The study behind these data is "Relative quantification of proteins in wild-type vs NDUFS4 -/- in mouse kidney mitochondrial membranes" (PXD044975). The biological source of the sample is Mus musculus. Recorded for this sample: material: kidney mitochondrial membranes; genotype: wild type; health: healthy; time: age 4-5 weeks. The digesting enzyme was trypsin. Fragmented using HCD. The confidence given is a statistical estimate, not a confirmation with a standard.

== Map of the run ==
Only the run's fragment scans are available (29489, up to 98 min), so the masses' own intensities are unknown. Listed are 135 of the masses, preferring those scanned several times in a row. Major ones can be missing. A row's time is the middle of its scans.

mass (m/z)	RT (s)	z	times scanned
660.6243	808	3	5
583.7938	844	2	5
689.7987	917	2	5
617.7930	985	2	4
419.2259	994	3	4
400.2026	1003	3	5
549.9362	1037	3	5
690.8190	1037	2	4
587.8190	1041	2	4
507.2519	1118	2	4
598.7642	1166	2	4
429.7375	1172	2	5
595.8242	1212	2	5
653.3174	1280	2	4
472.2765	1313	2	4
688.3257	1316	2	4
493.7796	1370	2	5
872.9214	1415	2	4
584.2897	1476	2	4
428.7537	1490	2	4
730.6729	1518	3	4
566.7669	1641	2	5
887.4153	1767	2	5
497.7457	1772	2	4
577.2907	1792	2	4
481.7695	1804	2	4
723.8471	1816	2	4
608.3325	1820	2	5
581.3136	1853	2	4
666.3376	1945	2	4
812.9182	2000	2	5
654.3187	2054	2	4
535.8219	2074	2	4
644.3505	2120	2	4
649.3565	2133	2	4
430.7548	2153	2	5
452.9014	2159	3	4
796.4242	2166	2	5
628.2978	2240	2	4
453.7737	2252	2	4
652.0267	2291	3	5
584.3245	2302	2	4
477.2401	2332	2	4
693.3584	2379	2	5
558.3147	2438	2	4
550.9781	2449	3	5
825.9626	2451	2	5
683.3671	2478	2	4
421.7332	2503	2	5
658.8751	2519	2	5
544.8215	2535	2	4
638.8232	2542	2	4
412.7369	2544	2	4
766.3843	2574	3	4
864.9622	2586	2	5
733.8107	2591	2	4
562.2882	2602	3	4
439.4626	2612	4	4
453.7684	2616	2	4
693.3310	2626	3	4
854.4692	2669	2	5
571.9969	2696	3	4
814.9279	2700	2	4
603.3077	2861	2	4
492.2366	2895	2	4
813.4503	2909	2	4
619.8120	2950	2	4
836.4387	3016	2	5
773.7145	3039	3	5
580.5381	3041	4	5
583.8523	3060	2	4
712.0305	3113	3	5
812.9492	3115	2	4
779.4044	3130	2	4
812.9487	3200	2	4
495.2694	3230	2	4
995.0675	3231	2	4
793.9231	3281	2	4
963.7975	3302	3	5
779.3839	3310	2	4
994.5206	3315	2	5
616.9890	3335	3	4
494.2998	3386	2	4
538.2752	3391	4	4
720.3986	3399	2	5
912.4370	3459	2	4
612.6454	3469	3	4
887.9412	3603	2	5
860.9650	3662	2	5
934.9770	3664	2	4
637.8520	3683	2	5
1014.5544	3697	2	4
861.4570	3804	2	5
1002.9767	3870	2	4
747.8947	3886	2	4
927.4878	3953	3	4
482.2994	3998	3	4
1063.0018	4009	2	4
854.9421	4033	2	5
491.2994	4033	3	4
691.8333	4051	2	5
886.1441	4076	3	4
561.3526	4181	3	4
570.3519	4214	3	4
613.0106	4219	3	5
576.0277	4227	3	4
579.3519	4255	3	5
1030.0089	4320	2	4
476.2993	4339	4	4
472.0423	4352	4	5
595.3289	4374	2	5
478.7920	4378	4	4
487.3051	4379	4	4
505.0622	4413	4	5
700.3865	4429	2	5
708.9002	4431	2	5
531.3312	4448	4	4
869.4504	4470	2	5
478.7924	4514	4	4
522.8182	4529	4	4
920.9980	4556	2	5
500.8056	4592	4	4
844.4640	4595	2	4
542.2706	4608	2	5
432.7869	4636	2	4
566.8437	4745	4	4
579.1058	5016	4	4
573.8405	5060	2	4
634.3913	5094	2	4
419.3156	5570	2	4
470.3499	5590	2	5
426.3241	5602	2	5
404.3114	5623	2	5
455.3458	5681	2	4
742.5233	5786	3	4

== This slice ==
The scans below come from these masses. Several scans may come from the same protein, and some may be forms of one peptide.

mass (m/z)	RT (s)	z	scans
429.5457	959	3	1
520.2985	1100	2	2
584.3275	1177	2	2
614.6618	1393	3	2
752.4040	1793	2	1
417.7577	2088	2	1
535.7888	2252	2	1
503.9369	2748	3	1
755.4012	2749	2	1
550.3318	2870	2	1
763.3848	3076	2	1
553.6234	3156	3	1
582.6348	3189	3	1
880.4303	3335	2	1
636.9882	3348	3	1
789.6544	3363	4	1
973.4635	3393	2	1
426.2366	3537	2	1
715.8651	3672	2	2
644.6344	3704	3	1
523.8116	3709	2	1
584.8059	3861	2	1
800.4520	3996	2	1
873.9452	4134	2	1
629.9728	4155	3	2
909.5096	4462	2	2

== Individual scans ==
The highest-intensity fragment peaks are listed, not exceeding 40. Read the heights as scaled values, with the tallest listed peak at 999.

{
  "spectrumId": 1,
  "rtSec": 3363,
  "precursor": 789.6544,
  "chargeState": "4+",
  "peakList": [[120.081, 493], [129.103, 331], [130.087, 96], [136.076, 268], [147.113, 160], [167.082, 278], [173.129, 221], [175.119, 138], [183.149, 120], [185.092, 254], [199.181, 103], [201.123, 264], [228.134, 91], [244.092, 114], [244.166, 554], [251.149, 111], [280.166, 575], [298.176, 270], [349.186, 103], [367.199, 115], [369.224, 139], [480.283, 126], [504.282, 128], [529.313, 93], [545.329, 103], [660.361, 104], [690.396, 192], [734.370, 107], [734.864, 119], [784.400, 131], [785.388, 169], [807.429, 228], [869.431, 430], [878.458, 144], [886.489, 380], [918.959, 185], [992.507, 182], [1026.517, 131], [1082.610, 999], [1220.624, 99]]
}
Fragment ions:
| m/z | ion |
|---|---|
| 147.113 | y1 +K |
| 244.166 | y2 +P |
| 545.329 | y5 +STL |
| 660.361 | y6 +D |
| 807.429 | y7 +F |
| 878.458 | y8 +A |
| 992.507 | y9 +N |
| 1220.624 | y11 +DL |
| 734.370 | b14++ |
| 869.431 | b18++ |
| 918.959 | b19++ +V |
| 129.103 | y1-H2O |
| 130.087 | y1-NH3 |
| 785.388 | parent-NH3++++ |
| 120.081 | imm(F) |
Rank 1: APHLEEPHLGLESGVGGGVVDLNAFDSTLPK [probable]

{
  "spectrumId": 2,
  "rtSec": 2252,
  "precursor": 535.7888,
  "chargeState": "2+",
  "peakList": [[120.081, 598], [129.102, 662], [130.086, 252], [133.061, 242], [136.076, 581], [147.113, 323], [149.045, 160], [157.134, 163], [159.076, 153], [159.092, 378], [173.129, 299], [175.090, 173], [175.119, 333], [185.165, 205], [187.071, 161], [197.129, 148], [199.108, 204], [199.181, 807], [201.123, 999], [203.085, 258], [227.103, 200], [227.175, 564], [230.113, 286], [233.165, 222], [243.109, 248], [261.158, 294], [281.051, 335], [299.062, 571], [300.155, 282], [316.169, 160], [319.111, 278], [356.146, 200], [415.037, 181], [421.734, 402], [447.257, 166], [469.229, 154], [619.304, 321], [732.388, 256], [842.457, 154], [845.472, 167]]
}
Fragment ions:
| m/z | ion |
|---|---|
| 147.113 | y1 +K |
| 261.158 | y2 +N |
| 842.457 | y7 |
| 421.734 | y7++ |
| 129.102 | y1-H2O |
| 130.086 | y1-NH3 |
| 201.123 | a2 |
Rank 1: DIPEEILNK [probable]

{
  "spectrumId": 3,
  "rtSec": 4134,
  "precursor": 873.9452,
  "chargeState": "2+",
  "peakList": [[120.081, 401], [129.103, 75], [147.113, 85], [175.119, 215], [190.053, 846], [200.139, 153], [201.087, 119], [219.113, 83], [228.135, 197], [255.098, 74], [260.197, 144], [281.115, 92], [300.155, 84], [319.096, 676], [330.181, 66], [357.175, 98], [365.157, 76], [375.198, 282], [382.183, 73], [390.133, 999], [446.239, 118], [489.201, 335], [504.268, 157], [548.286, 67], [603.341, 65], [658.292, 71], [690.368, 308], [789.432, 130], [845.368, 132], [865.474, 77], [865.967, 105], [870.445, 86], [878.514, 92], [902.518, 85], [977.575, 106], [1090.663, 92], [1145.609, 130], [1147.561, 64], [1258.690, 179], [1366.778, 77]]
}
Fragment ions:
| m/z | ion |
|---|---|
| 147.113 | y1 +K |
| 260.197 | y2 +L |
| 504.268 | y4 +ED |
| 603.341 | y5 +V |
| 690.368 | y6 +S |
| 789.432 | y7 +V |
| 902.518 | y8 +L |
| 1145.609 | y10 +NE |
| 1258.690 | y11 +L |
| 190.053 | b1 +(ac)-M(ox) |
| 319.096 | b2 +E |
| 390.133 | b3 +A |
| 489.201 | b4 +V |
| 845.368 | b7 +LNE |
| 129.103 | y1-H2O |
| 255.098 | b2-CH4SO |
| 200.139 | internal LN-CO |
| 201.087 | internal EA |
| 228.135 | internal LN |
| 300.155 | internal EAV |
| 357.175 | internal LNE |
Rank 1: (ac)-M(ox)EAVLNELVSVEDLK [confident]

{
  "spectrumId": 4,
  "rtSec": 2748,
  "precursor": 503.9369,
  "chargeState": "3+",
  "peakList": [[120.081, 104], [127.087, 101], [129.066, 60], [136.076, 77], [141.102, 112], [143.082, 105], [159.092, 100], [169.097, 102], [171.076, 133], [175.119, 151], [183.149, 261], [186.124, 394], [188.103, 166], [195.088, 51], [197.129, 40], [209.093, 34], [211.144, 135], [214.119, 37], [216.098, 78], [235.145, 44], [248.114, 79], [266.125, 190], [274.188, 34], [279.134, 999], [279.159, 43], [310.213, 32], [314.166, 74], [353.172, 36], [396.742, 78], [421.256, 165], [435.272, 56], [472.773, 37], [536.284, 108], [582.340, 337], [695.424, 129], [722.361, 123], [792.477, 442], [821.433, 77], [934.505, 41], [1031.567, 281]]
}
Fragment ions:
| m/z | ion |
|---|---|
| 175.119 | y1 +R |
| 274.188 | y2 +V |
| 421.256 | y3 +F |
| 536.284 | y4 +D |
| 722.361 | y5 +W |
| 821.433 | y6 +V |
| 934.505 | y7 +L |
| 1031.567 | y8 +P |
| 214.119 | b2 +NV |
| 353.172 | y5-NH3++ |
| 186.124 | a2 |
| 266.125 | internal AGH |
| 310.213 | internal PLV |
| 120.081 | imm(F) |
| 159.092 | imm(W) |
Rank 1: NVAGHPLVWDFVR [confident]

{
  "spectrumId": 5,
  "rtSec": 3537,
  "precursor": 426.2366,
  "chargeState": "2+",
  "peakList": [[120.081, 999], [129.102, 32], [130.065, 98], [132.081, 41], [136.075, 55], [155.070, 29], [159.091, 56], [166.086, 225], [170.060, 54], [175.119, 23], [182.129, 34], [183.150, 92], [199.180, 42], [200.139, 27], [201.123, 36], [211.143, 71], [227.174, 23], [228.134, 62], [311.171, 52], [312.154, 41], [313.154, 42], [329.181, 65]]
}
Fragment ions:
| m/z | ion |
|---|---|
| 166.086 | y1 +F |
| 313.154 | y2 +F |
| 228.134 | b2 +QV |
| 329.181 | b3 +T |
| 311.171 | b3-H2O |
| 312.154 | b3-NH3 |
| 200.139 | a2 |
| 183.150 | internal PL-CO |
| 201.123 | internal VT |
| 211.143 | internal PL |
| 120.081 | imm(F) |
Rank 1: QVTPLFF [probable]

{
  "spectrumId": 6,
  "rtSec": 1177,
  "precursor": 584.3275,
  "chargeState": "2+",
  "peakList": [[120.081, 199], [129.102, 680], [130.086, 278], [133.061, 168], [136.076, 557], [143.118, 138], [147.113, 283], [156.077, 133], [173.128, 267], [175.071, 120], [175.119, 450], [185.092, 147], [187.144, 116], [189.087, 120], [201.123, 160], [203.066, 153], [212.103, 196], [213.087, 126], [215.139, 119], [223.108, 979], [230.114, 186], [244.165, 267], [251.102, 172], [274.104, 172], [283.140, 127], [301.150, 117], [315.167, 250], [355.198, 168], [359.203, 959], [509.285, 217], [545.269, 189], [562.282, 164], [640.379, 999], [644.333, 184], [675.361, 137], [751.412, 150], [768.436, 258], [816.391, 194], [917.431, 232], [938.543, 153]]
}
Fragment ions:
| m/z | ion |
|---|---|
| 175.119 | y1 +R |
| 640.379 | y6 |
| 768.436 | y7 +Q |
| 938.543 | y9 +AV |
| 230.114 | b2 +QT |
| 301.150 | b3 +A |
| 751.412 | y7-NH3 |
| 212.103 | b2-H2O |
| 213.087 | b2-NH3 |
| 283.140 | b3-H2O |
Rank 1: QTAVQPPATVR [confident]

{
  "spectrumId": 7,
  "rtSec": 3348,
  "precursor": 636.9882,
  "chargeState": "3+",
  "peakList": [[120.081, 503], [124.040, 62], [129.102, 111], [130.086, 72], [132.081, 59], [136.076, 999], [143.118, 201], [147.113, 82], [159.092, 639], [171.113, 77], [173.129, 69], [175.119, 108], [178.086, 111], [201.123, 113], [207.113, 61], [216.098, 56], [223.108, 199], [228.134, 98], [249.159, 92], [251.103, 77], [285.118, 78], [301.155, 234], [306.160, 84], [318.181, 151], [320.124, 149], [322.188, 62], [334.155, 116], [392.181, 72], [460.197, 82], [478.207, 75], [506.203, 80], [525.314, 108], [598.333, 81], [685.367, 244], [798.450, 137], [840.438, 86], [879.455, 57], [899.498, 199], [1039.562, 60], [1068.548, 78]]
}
Fragment ions:
| m/z | ion |
|---|---|
| 147.113 | y1 +K |
| 525.314 | y4 +HLQ |
| 840.438 | y6 +WE |
| 1068.548 | y8 +DL |
| 251.103 | b2 +YS |
| 129.102 | y1-H2O |
| 130.086 | y1-NH3 |
| 223.108 | a2 |
| 392.181 | internal YLD |
| 136.076 | imm(Y) |
| 159.092 | imm(W) |
Rank 1: YSNTVYLDLWEHLQK [likely]

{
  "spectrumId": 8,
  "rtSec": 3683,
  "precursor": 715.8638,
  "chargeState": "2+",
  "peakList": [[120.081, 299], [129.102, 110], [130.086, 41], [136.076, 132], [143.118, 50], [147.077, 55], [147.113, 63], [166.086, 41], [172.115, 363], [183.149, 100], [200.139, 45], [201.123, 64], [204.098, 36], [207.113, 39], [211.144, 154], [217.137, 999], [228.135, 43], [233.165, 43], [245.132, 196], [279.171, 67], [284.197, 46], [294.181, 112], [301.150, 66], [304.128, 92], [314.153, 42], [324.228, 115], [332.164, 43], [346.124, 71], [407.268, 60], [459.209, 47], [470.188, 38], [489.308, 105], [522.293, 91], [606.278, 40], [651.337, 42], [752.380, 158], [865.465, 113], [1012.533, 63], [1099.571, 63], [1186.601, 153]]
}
Fragment ions:
| m/z | ion |
|---|---|
| 147.113 | y1 +K |
| 294.181 | y2 +F |
| 407.268 | y3 +L |
| 522.293 | y4 +D |
| 651.337 | y5 +E |
| 752.380 | y6 +T |
| 865.465 | y7 +L |
| 1012.533 | y8 +F |
| 1099.571 | y9 +S |
| 1186.601 | y10 +S |
| 245.132 | b2 +ML |
| 332.164 | b3 +S |
| 129.102 | y1-H2O |
| 130.086 | y1-NH3 |
| 314.153 | b3-H2O |
| 217.137 | a2 |
| 201.123 | internal LS |
| 346.124 | internal TED |
| 459.209 | internal LTED |
| 120.081 | imm(F) |
Rank 1: MLSSFLTEDLFK [confident]

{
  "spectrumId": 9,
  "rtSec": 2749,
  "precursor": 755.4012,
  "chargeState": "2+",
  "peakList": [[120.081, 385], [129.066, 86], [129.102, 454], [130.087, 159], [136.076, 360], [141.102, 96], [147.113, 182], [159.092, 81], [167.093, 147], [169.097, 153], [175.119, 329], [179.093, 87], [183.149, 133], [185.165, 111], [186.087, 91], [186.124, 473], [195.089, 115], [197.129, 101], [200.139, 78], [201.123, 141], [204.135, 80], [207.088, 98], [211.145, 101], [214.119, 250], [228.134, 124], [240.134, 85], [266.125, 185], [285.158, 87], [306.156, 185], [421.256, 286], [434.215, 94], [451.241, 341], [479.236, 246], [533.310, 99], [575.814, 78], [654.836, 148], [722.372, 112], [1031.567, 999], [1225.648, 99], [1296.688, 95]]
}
The same neutral mass as scan 4, in a different charge state and at about the same time. Shared peaks include that scan's b2, y1, y3 and y8.
Fragment ions:
| m/z | ion |
|---|---|
| 175.119 | y1 +R |
| 421.256 | y3 +FV |
| 1031.567 | y8 |
| 1225.648 | y10 +GH |
| 1296.688 | y11 +A |
| 214.119 | b2 +NV |
| 285.158 | b3 +A |
| 479.236 | b5 +GH |
| 575.814 | y9-H2O++ |
| 186.124 | a2 |
| 451.241 | a5 |
| 129.066 | internal AG |
| 167.093 | internal GH-CO |
| 183.149 | internal PL-CO |
| 195.089 | internal GH |
| 211.145 | internal PL |
| 228.134 | internal VAG |
| 266.125 | internal AGH |
| 120.081 | imm(F) |
| 159.092 | imm(W) |
Rank 1: NVAGHPLVWDFVR [confident]

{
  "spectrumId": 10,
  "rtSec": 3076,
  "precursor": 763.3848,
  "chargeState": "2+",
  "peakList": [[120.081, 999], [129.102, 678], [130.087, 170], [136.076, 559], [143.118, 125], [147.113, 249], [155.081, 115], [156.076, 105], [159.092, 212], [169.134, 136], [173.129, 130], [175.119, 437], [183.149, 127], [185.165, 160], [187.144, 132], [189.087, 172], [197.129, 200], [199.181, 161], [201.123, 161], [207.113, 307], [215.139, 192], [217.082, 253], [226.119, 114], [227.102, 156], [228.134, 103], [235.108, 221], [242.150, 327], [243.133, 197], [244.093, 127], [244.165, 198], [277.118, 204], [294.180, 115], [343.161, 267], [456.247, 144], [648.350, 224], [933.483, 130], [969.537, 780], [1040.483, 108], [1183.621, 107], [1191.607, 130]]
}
Fragment ions: no ion series assigned
Rank 1: none found

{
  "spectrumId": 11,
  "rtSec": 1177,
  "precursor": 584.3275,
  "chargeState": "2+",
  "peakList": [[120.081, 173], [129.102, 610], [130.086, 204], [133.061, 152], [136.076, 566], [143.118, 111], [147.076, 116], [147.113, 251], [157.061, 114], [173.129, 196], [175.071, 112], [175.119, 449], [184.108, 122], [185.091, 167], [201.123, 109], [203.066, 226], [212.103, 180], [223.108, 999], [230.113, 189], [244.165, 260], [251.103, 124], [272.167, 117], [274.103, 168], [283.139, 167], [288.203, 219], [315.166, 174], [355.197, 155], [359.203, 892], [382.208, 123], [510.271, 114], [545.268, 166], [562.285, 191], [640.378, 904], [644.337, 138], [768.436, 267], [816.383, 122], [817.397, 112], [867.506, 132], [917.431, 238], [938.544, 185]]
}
Same precursor as scan 6 and at about the same time. The peaks in common include that scan's b2, y1, y6, y7 and y9.
Fragment ions:
| m/z | ion |
|---|---|
| 175.119 | y1 +R |
| 272.167 | y5++ |
| 640.378 | y6 +P |
| 768.436 | y7 +Q |
| 867.506 | y8 +V |
| 938.544 | y9 +A |
| 230.113 | b2 +QT |
| 212.103 | b2-H2O |
| 283.139 | b3-H2O |
| 382.208 | b4-H2O |
| 510.271 | b5-H2O |
Rank 1: QTAVQPPATVR [confident]

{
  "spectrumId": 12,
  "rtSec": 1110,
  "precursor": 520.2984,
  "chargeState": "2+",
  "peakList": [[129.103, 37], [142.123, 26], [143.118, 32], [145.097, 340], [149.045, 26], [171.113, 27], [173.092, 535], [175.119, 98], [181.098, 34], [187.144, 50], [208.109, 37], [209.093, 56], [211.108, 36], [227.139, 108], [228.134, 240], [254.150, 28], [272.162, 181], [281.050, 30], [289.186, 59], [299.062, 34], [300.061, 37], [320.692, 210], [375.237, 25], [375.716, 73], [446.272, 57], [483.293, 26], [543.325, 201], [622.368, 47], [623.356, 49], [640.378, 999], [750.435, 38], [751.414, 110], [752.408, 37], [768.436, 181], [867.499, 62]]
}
Against scan 6, the neutral mass is about 128.06 Da lighter. The peaks in common include that scan's y1, y6 and y7. Shifted by that mass: that scan's b3 to 173.092 (b2 here).
Fragment ions:
| m/z | ion |
|---|---|
| 175.119 | y1 +R |
| 375.237 | y3 +TV |
| 446.272 | y4 +A |
| 543.325 | y5 +P |
| 640.378 | y6 +P |
| 320.692 | y6++ |
| 768.436 | y7 +Q |
| 867.499 | y8 +V |
| 173.092 | b2 +TA |
| 272.162 | b3 +V |
| 622.368 | y6-H2O |
| 623.356 | y6-NH3 |
| 751.414 | y7-NH3 |
| 375.716 | y7-H2O++ |
| 254.150 | b3-H2O |
| 145.097 | a2 |
| 143.118 | internal AV-CO |
| 171.113 | internal AV |
| 228.134 | internal VQ |
Rank 1: TAVQPPATVR [confident]

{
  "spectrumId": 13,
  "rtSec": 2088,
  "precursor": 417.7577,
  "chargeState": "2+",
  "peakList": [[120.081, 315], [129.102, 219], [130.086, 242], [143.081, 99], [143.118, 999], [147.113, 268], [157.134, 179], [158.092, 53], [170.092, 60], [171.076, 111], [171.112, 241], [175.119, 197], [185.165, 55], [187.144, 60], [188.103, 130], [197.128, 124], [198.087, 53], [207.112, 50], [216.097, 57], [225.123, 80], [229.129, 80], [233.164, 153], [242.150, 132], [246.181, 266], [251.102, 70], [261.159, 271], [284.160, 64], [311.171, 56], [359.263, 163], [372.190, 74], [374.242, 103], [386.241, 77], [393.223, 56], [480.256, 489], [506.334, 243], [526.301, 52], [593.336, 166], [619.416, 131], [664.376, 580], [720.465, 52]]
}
Fragment ions:
| m/z | ion |
|---|---|
| 147.113 | y1 +K |
| 246.181 | y2 +V |
| 359.263 | y3 +L |
| 506.334 | y4 +F |
| 619.416 | y5 +L |
| 720.465 | y6 +T |
| 216.097 | b2 +NT |
| 129.102 | y1-H2O |
| 130.086 | y1-NH3 |
| 198.087 | b2-H2O |
| 311.171 | b3-H2O |
| 188.103 | a2 |
| 374.242 | internal LFL |
| 120.081 | imm(F) |
Rank 1: NTLFLVK [confident]

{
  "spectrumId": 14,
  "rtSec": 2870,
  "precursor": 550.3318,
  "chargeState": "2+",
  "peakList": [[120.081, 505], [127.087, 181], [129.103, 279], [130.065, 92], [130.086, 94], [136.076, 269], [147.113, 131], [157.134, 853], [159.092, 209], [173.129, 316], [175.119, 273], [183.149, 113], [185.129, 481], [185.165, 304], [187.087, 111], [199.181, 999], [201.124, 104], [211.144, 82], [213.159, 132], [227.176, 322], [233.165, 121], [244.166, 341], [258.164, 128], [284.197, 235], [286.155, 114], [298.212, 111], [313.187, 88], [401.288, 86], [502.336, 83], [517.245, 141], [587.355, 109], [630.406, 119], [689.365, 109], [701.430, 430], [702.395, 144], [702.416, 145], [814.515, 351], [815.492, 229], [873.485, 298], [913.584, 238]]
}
Fragment ions:
| m/z | ion |
|---|---|
| 147.113 | y1 +K |
| 244.166 | y2 +P |
| 689.365 | y6 |
| 873.485 | y8 +AL |
| 227.176 | b2 +LI |
| 298.212 | b3 +A |
| 129.103 | y1-H2O |
| 130.086 | y1-NH3 |
| 199.181 | a2 |
Rank 1: LIALSNMLPK [confident]

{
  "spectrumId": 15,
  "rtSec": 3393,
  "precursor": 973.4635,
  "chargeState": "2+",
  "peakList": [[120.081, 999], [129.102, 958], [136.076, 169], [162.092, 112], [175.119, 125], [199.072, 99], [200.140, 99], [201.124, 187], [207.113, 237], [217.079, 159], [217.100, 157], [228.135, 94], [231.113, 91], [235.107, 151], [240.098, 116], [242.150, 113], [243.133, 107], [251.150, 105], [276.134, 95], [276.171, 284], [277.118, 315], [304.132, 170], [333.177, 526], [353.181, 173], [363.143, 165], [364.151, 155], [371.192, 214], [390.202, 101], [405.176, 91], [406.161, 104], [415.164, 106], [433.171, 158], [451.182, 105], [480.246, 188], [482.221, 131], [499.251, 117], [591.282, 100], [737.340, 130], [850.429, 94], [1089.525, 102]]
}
Fragment ions:
| m/z | ion |
|---|---|
| 333.177 | y3 +KAD |
| 480.246 | y4 +F |
| 737.340 | y6 +EQ |
| 850.429 | y7 +L |
| 235.107 | b2 +FS |
| 451.182 | b4 +SE |
| 591.282 | y5-NH3 |
| 1089.525 | y9-NH3 |
| 217.100 | b2-H2O |
| 304.132 | b3-H2O |
| 433.171 | b4-H2O |
| 207.113 | a2 |
| 200.140 | internal KA |
| 242.150 | internal LQ |
| 243.133 | internal EL |
| 276.134 | internal QF |
| 276.171 | internal FK |
| 277.118 | internal EF |
| 353.181 | internal ELQ-H2O |
| 364.151 | internal SEF |
| 371.192 | internal ELQ |
| 390.202 | internal FEL |
| 405.176 | internal EQF |
| 406.161 | internal EFE |
| 499.251 | internal ELQQ |
| 120.081 | imm(F) |
Rank 1: FSSEFELQQLEQFKAD [probable]

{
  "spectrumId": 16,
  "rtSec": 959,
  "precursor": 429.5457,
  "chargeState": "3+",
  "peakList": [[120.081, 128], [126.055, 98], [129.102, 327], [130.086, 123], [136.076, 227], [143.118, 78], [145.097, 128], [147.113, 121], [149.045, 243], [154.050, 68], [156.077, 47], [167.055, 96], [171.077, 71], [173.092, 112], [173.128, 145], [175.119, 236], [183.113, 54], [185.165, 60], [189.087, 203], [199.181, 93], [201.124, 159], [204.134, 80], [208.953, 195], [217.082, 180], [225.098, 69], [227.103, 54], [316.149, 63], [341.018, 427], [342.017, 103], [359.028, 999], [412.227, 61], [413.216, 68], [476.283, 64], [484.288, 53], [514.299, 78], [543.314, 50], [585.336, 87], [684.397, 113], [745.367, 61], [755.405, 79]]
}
Fragment ions:
| m/z | ion |
|---|---|
| 147.113 | y1 +K |
| 484.288 | y4 +SHL |
| 755.405 | y7 +AAE |
| 217.082 | b2 +SE |
| 129.102 | y1-H2O |
| 130.086 | y1-NH3 |
| 189.087 | a2 |
Rank 1: SESEVAAESHLK [likely]

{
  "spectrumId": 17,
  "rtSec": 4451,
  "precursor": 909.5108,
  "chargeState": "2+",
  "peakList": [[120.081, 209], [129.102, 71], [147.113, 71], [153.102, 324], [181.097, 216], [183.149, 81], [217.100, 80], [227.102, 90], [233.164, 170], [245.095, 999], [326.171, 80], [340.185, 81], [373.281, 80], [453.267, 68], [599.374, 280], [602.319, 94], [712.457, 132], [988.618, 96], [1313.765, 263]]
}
Fragment ions:
| m/z | ion |
|---|---|
| 147.113 | y1 +K |
| 373.281 | y3 +LL |
| 599.374 | y5 +PE |
| 712.457 | y6 +L |
| 988.618 | y8 +YI |
| 1313.765 | y11 +PLD |
| 129.102 | y1-H2O |
| 233.164 | a2 |
| 326.171 | internal PLD |
| 340.185 | internal LPE |
| 453.267 | internal ILPE |
| 602.319 | internal PLDYI |
| 120.081 | imm(F) |
Rank 1: FIPM(ox)PLDYILPELLK [probable]

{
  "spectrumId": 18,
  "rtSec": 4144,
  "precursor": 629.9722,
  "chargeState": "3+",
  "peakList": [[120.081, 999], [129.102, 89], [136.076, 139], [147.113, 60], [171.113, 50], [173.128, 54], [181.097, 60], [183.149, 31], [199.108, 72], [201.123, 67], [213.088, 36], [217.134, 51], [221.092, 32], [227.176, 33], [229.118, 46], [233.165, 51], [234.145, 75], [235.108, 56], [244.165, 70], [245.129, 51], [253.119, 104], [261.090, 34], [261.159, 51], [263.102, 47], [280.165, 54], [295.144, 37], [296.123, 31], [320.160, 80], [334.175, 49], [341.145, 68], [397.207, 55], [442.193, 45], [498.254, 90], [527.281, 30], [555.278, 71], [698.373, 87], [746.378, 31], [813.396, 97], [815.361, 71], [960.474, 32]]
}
Fragment ions:
| m/z | ion |
|---|---|
| 147.113 | y1 +K |
| 234.145 | y2 +S |
| 397.207 | y3 +Y |
| 498.254 | y4 +T |
| 698.373 | y6 +SI |
| 813.396 | y7 +D |
| 960.474 | y8 +F |
| 199.108 | b2 +TP |
| 442.193 | b4 +DQ |
| 555.278 | b5 +I |
| 815.361 | b7 +ME |
| 129.102 | y1-H2O |
| 181.097 | b2-H2O |
| 296.123 | b3-H2O |
| 171.113 | a2 |
| 527.281 | a5 |
| 173.128 | internal SI-CO |
| 201.123 | internal SI |
| 213.088 | internal PD |
| 233.165 | internal LF-CO |
| 235.108 | internal FD-CO |
| 261.090 | internal ME |
| 261.159 | internal LF |
| 263.102 | internal FD |
| 341.145 | internal PDQ |
| 120.081 | imm(F) |
| 136.076 | imm(Y) |
Rank 1: TPDQIMELFDSITYSK [confident]

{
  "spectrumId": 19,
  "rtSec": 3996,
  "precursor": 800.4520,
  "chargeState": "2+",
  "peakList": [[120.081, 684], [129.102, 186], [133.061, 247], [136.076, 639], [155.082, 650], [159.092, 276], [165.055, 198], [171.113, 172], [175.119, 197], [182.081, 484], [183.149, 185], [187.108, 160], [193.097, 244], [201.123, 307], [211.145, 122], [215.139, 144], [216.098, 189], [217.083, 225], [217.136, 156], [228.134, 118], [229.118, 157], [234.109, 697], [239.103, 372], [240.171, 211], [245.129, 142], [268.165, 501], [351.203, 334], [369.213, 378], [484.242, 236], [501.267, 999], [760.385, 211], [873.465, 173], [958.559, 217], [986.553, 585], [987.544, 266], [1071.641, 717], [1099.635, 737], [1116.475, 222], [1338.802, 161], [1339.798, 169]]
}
Fragment ions:
| m/z | ion |
|---|---|
| 133.061 | y1 +N |
| 234.109 | y2 +T |
| 501.267 | y5 +PGI |
| 760.385 | b6 |
| 873.465 | b7 +L |
| 986.553 | b8 +I |
| 1099.635 | b9 +I |
| 216.098 | y2-H2O |
| 217.083 | y2-NH3 |
| 484.242 | y5-NH3 |
| 958.559 | a8 |
| 1071.641 | a9 |
| 268.165 | internal IPG |
| 369.213 | internal PGIT |
| 120.081 | imm(F) |
Rank 1: RVPFMELIIPGITN [probable]

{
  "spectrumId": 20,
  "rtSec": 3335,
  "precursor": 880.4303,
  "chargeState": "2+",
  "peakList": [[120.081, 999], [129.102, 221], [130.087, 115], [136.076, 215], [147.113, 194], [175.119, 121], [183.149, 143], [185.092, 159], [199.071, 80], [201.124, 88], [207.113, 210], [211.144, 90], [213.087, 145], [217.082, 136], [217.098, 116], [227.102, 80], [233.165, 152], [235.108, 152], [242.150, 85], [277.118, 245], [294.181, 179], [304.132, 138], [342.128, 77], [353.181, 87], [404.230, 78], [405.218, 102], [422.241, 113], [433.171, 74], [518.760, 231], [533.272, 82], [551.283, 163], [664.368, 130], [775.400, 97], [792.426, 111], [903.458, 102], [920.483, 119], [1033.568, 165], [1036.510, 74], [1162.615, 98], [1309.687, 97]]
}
Compared with scan 15, the neutral mass is about 186.07 Da lighter. Shared peaks include that scan's b2. Moved by the same mass: that scan's y3 to 147.113 (y1 here), y4 to 294.181 (y2 here), y6 to 551.283 (y4 here), y7 to 664.368 (y5 here).
Fragment ions:
| m/z | ion |
|---|---|
| 147.113 | y1 +K |
| 294.181 | y2 +F |
| 422.241 | y3 +Q |
| 551.283 | y4 +E |
| 664.368 | y5 +L |
| 792.426 | y6 +Q |
| 920.483 | y7 +Q |
| 1033.568 | y8 +L |
| 1162.615 | y9 +E |
| 1309.687 | y10 +F |
| 235.108 | b2 +FS |
| 129.102 | y1-H2O |
| 130.087 | y1-NH3 |
| 404.230 | y3-H2O |
| 405.218 | y3-NH3 |
| 533.272 | y4-H2O |
| 775.400 | y6-NH3 |
| 903.458 | y7-NH3 |
| 217.098 | b2-H2O |
| 304.132 | b3-H2O |
| 433.171 | b4-H2O |
| 207.113 | a2 |
| 199.071 | internal SE-H2O |
| 217.082 | internal SE |
| 242.150 | internal LQ |
| 277.118 | internal EF |
| 120.081 | imm(F) |
Rank 1: FSSEFELQQLEQFK [confident]

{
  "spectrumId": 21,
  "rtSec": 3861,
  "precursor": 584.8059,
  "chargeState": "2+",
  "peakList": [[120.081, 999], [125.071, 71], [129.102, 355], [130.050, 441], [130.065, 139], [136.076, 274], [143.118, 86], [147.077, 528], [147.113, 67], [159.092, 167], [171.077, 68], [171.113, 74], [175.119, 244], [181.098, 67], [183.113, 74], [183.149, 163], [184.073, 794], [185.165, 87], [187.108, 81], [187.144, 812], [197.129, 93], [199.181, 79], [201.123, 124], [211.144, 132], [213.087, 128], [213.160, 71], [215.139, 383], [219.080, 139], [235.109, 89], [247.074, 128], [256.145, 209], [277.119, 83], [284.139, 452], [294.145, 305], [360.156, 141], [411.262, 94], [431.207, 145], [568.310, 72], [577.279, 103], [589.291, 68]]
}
Fragment ions:
| m/z | ion |
|---|---|
| 147.077 | y1 +Q |
| 294.145 | y2 +F |
| 577.279 | y4 +PW |
| 215.139 | b2 +TI |
| 130.050 | y1-NH3 |
| 277.119 | y2-NH3 |
| 197.129 | b2-H2O |
| 411.262 | b4-H2O |
| 187.144 | a2 |
| 256.145 | internal PW-CO |
| 284.139 | internal PW |
| 431.207 | internal PWF |
| 120.081 | imm(F) |
| 136.076 | imm(Y) |
| 159.092 | imm(W) |
Rank 1: TIITYPWFQ [confident]

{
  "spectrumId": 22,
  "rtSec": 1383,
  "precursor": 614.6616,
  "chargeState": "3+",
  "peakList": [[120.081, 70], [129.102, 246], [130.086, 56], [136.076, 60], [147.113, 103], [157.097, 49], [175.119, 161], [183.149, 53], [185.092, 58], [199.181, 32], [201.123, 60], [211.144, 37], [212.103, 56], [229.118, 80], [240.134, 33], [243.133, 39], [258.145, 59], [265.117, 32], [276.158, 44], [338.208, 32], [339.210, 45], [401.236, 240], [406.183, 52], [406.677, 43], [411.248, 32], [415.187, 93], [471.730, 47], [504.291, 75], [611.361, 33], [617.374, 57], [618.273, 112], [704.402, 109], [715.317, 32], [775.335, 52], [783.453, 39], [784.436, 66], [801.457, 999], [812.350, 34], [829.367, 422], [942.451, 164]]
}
Fragment ions:
| m/z | ion |
|---|---|
| 147.113 | y1 +K |
| 201.123 | b2 +SL |
| 129.102 | y1-H2O |
| 130.086 | y1-NH3 |
| 258.145 | y2-NH3 |
| 783.453 | y6-NH3 |
Rank 1: SLIEN(deam)LQENQRQLQK [unlikely] or SLIENLQENQRQLQ(deam)K [unlikely] or SLIENLQEN(deam)QRQLQK [unlikely]

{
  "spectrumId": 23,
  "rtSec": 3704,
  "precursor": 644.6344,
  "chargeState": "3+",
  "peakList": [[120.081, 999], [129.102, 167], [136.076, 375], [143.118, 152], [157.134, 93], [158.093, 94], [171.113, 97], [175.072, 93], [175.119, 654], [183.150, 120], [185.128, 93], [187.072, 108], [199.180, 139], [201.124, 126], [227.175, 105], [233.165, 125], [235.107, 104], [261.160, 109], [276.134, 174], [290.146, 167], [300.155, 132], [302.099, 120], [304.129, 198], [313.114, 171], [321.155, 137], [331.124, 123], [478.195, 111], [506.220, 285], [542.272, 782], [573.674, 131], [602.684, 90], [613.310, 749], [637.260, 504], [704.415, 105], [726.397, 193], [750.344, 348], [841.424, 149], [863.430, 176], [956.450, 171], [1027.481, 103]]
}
Fragment ions:
| m/z | ion |
|---|---|
| 175.119 | y1 +R |
| 542.272 | y4 +GFY |
| 613.310 | y5 +A |
| 726.397 | y6 +L |
| 841.424 | y7 +D |
| 956.450 | y8 +D |
| 1027.481 | y9 +A |
| 331.124 | b3 +DSQ |
| 478.195 | b4 +F |
| 158.093 | y1-NH3 |
| 321.155 | y2-NH3 |
| 313.114 | b3-H2O |
| 175.072 | a2 |
| 157.134 | internal LA-CO |
| 185.128 | internal LA |
| 187.072 | internal GE |
| 276.134 | internal QF |
| 300.155 | internal GEL |
| 302.099 | internal ADD |
| 120.081 | imm(F) |
| 136.076 | imm(Y) |
Rank 1: DSQFQGELADDLAGFYR [probable]

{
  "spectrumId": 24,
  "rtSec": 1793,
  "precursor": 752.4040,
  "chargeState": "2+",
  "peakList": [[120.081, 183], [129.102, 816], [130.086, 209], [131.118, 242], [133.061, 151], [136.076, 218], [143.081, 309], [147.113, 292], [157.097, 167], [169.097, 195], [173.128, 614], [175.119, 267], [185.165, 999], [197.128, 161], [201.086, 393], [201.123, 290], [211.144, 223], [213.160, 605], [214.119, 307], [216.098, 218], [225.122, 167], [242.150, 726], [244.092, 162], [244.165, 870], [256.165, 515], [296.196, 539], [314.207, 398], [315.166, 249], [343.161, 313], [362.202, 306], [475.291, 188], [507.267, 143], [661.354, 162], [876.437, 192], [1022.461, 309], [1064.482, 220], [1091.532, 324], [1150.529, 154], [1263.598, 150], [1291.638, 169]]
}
Fragment ions:
| m/z | ion |
|---|---|
| 147.113 | y1 +K |
| 362.202 | y3 +SQ |
| 475.291 | y4 +I |
| 661.354 | y6 +GE |
| 876.437 | y8 +NT |
| 1091.532 | y10 +NT |
| 1291.638 | y12 +TV |
| 213.160 | b2 +VI |
| 314.207 | b3 +T |
| 129.102 | y1-H2O |
| 130.086 | y1-NH3 |
| 296.196 | b3-H2O |
| 185.165 | a2 |
| 315.166 | internal TVN |
Rank 1: VITVNTNTGEISQK [confident]

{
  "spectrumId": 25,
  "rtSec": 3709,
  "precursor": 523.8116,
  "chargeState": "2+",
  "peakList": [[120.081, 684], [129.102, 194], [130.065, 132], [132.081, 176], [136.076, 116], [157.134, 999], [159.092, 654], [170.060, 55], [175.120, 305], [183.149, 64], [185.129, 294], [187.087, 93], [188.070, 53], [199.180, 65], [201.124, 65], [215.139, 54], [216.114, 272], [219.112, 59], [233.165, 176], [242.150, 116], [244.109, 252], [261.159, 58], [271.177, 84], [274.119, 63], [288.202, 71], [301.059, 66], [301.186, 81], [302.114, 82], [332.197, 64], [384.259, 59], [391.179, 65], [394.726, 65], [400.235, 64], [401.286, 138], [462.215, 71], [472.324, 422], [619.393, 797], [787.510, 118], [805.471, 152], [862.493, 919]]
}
Fragment ions:
| m/z | ion |
|---|---|
| 175.120 | y1 +R |
| 288.202 | y2 +L |
| 401.286 | y3 +L |
| 472.324 | y4 +A |
| 619.393 | y5 +F |
| 805.471 | y6 +W |
| 862.493 | y7 +G |
| 185.129 | b2 +AL |
| 242.150 | b3 +G |
| 271.177 | y2-NH3 |
| 384.259 | y3-NH3 |
| 394.726 | y6-NH3++ |
| 157.134 | a2 |
| 216.114 | internal GW-CO |
| 219.112 | internal FA |
| 244.109 | internal GW |
| 332.197 | internal FAL |
| 391.179 | internal GWF |
| 462.215 | internal GWFA |
| 120.081 | imm(F) |
| 159.092 | imm(W) |
Rank 1: ALGWFALLR [confident]

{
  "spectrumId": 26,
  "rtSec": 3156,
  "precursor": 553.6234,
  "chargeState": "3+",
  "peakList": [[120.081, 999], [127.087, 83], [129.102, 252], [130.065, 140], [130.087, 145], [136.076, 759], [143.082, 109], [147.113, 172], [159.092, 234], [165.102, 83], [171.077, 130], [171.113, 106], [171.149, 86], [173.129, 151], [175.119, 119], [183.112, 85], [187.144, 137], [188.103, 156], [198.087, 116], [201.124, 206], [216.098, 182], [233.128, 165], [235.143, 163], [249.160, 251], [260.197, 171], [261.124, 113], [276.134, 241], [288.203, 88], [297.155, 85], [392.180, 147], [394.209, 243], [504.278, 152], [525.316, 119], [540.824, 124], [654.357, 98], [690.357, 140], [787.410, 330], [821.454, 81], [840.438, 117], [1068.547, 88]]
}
Fragment ions:
| m/z | ion |
|---|---|
| 147.113 | y1 +K |
| 525.316 | y4 +HLQ |
| 654.357 | y5 +E |
| 840.438 | y6 +W |
| 1068.547 | y8 +DL |
| 216.098 | b2 +NT |
| 129.102 | y1-H2O |
| 130.087 | y1-NH3 |
| 198.087 | b2-H2O |
| 297.155 | b3-H2O |
| 188.103 | a2 |
| 392.180 | internal YLD |
| 136.076 | imm(Y) |
| 159.092 | imm(W) |
Rank 1: NTVYLDLWEHLQK [confident]

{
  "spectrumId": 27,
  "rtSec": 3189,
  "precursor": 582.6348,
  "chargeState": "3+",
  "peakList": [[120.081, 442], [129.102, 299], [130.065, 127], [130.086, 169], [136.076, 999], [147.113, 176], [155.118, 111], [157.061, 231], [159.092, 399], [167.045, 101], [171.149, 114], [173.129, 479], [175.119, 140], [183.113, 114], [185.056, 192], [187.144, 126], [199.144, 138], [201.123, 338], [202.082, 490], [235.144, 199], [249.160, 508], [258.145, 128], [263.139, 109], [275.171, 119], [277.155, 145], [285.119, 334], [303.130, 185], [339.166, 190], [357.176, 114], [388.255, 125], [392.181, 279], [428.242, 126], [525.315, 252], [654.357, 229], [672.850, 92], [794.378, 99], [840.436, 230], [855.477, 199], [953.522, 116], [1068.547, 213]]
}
Against scan 26, the neutral mass is about 87.03 Da heavier. Recurring here: that scan's y1, y4, y5, y6 and y8. Moved by the same mass: scan 26's b2 to 303.130 (b3 here).
Fragment ions:
| m/z | ion |
|---|---|
| 147.113 | y1 +K |
| 275.171 | y2 +Q |
| 388.255 | y3 +L |
| 525.315 | y4 +H |
| 654.357 | y5 +E |
| 840.436 | y6 +W |
| 953.522 | y7 +L |
| 1068.547 | y8 +D |
| 672.850 | y10++ +YL |
| 202.082 | b2 +SN |
| 303.130 | b3 +T |
| 129.102 | y1-H2O |
| 130.086 | y1-NH3 |
| 258.145 | y2-NH3 |
| 185.056 | b2-NH3 |
| 285.119 | b3-H2O |
| 173.129 | internal TV-CO |
| 183.113 | internal TV-H2O |
| 201.123 | internal TV |
| 235.144 | internal VY-CO |
| 249.160 | internal YL-CO |
| 263.139 | internal VY |
| 277.155 | internal YL |
| 392.181 | internal YLD |
| 136.076 | imm(Y) |
| 159.092 | imm(W) |
Rank 1: SNTVYLDLWEHLQK [confident]

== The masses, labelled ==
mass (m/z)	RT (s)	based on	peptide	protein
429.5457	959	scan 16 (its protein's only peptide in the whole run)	SESEVAAESHLK (uncertain)	Pdia5, if the peptide is right (rests on one peptide)
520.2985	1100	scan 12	TAVQPPATVR	Anpep
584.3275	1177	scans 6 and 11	QTAVQPPATVR	Anpep
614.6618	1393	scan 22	SLIEN(deam)LQENQRQLQK (only a guess)	Pcnt, if the peptide is right
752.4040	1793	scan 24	VITVNTNTGEISQK	Anpep
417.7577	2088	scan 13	NTLFLVK	Anpep
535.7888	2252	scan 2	DIPEEILNK	Sult1d1
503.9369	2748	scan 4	NVAGHPLVWDFVR	Anpep
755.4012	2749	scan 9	NVAGHPLVWDFVR	Anpep
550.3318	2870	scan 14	LIALSNMLPK	Anpep
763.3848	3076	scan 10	no label	-
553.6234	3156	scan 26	NTVYLDLWEHLQK	Anpep
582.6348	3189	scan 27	SNTVYLDLWEHLQK	Anpep
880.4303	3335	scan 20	FSSEFELQQLEQFK	Anpep
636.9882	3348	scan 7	YSNTVYLDLWEHLQK (uncertain)	Anpep, if the peptide is right
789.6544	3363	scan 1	APHLEEPHLGLESGVGGGVVDLNAFDSTLPK	Fahd2a
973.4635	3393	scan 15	FSSEFELQQLEQFKAD	Anpep
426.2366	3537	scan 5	QVTPLFF	Anpep
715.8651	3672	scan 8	MLSSFLTEDLFK	Anpep
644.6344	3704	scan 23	DSQFQGELADDLAGFYR	Anpep
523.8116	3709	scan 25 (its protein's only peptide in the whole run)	ALGWFALLR	Tysnd1 (rests on one peptide)
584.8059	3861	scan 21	TIITYPWFQ	Gna11 (or a close relative)
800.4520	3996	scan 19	RVPFMELIIPGITN	Sult1d1
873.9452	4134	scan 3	(ac)-M(ox)EAVLNELVSVEDLK	Fis1
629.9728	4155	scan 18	TPDQIMELFDSITYSK	Anpep
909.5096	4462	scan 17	FIPM(ox)PLDYILPELLK	Bckdk

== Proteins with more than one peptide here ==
- Scans 2 and 19: 2 peptides of Sulfotransferase 1 family member D1 (Sult1d1, Q3UZZ6). These scans cover residues 78-91 and 214-222 of its 295 residues.
- Scans 4, 5, 6, 8, 9, 11, 12, 13, 14, 15, 18, 20, 23, 24, 26 and 27: 14 peptides of Aminopeptidase N (Anpep, P97449). These scans cover residues 179-195, 243-252, 463-478, 485-496, 509-522, 527-537, 551-564, 681-687, 724-730, 868-880 and 908-923 of its 966 residues. Scan 7 may belong here too.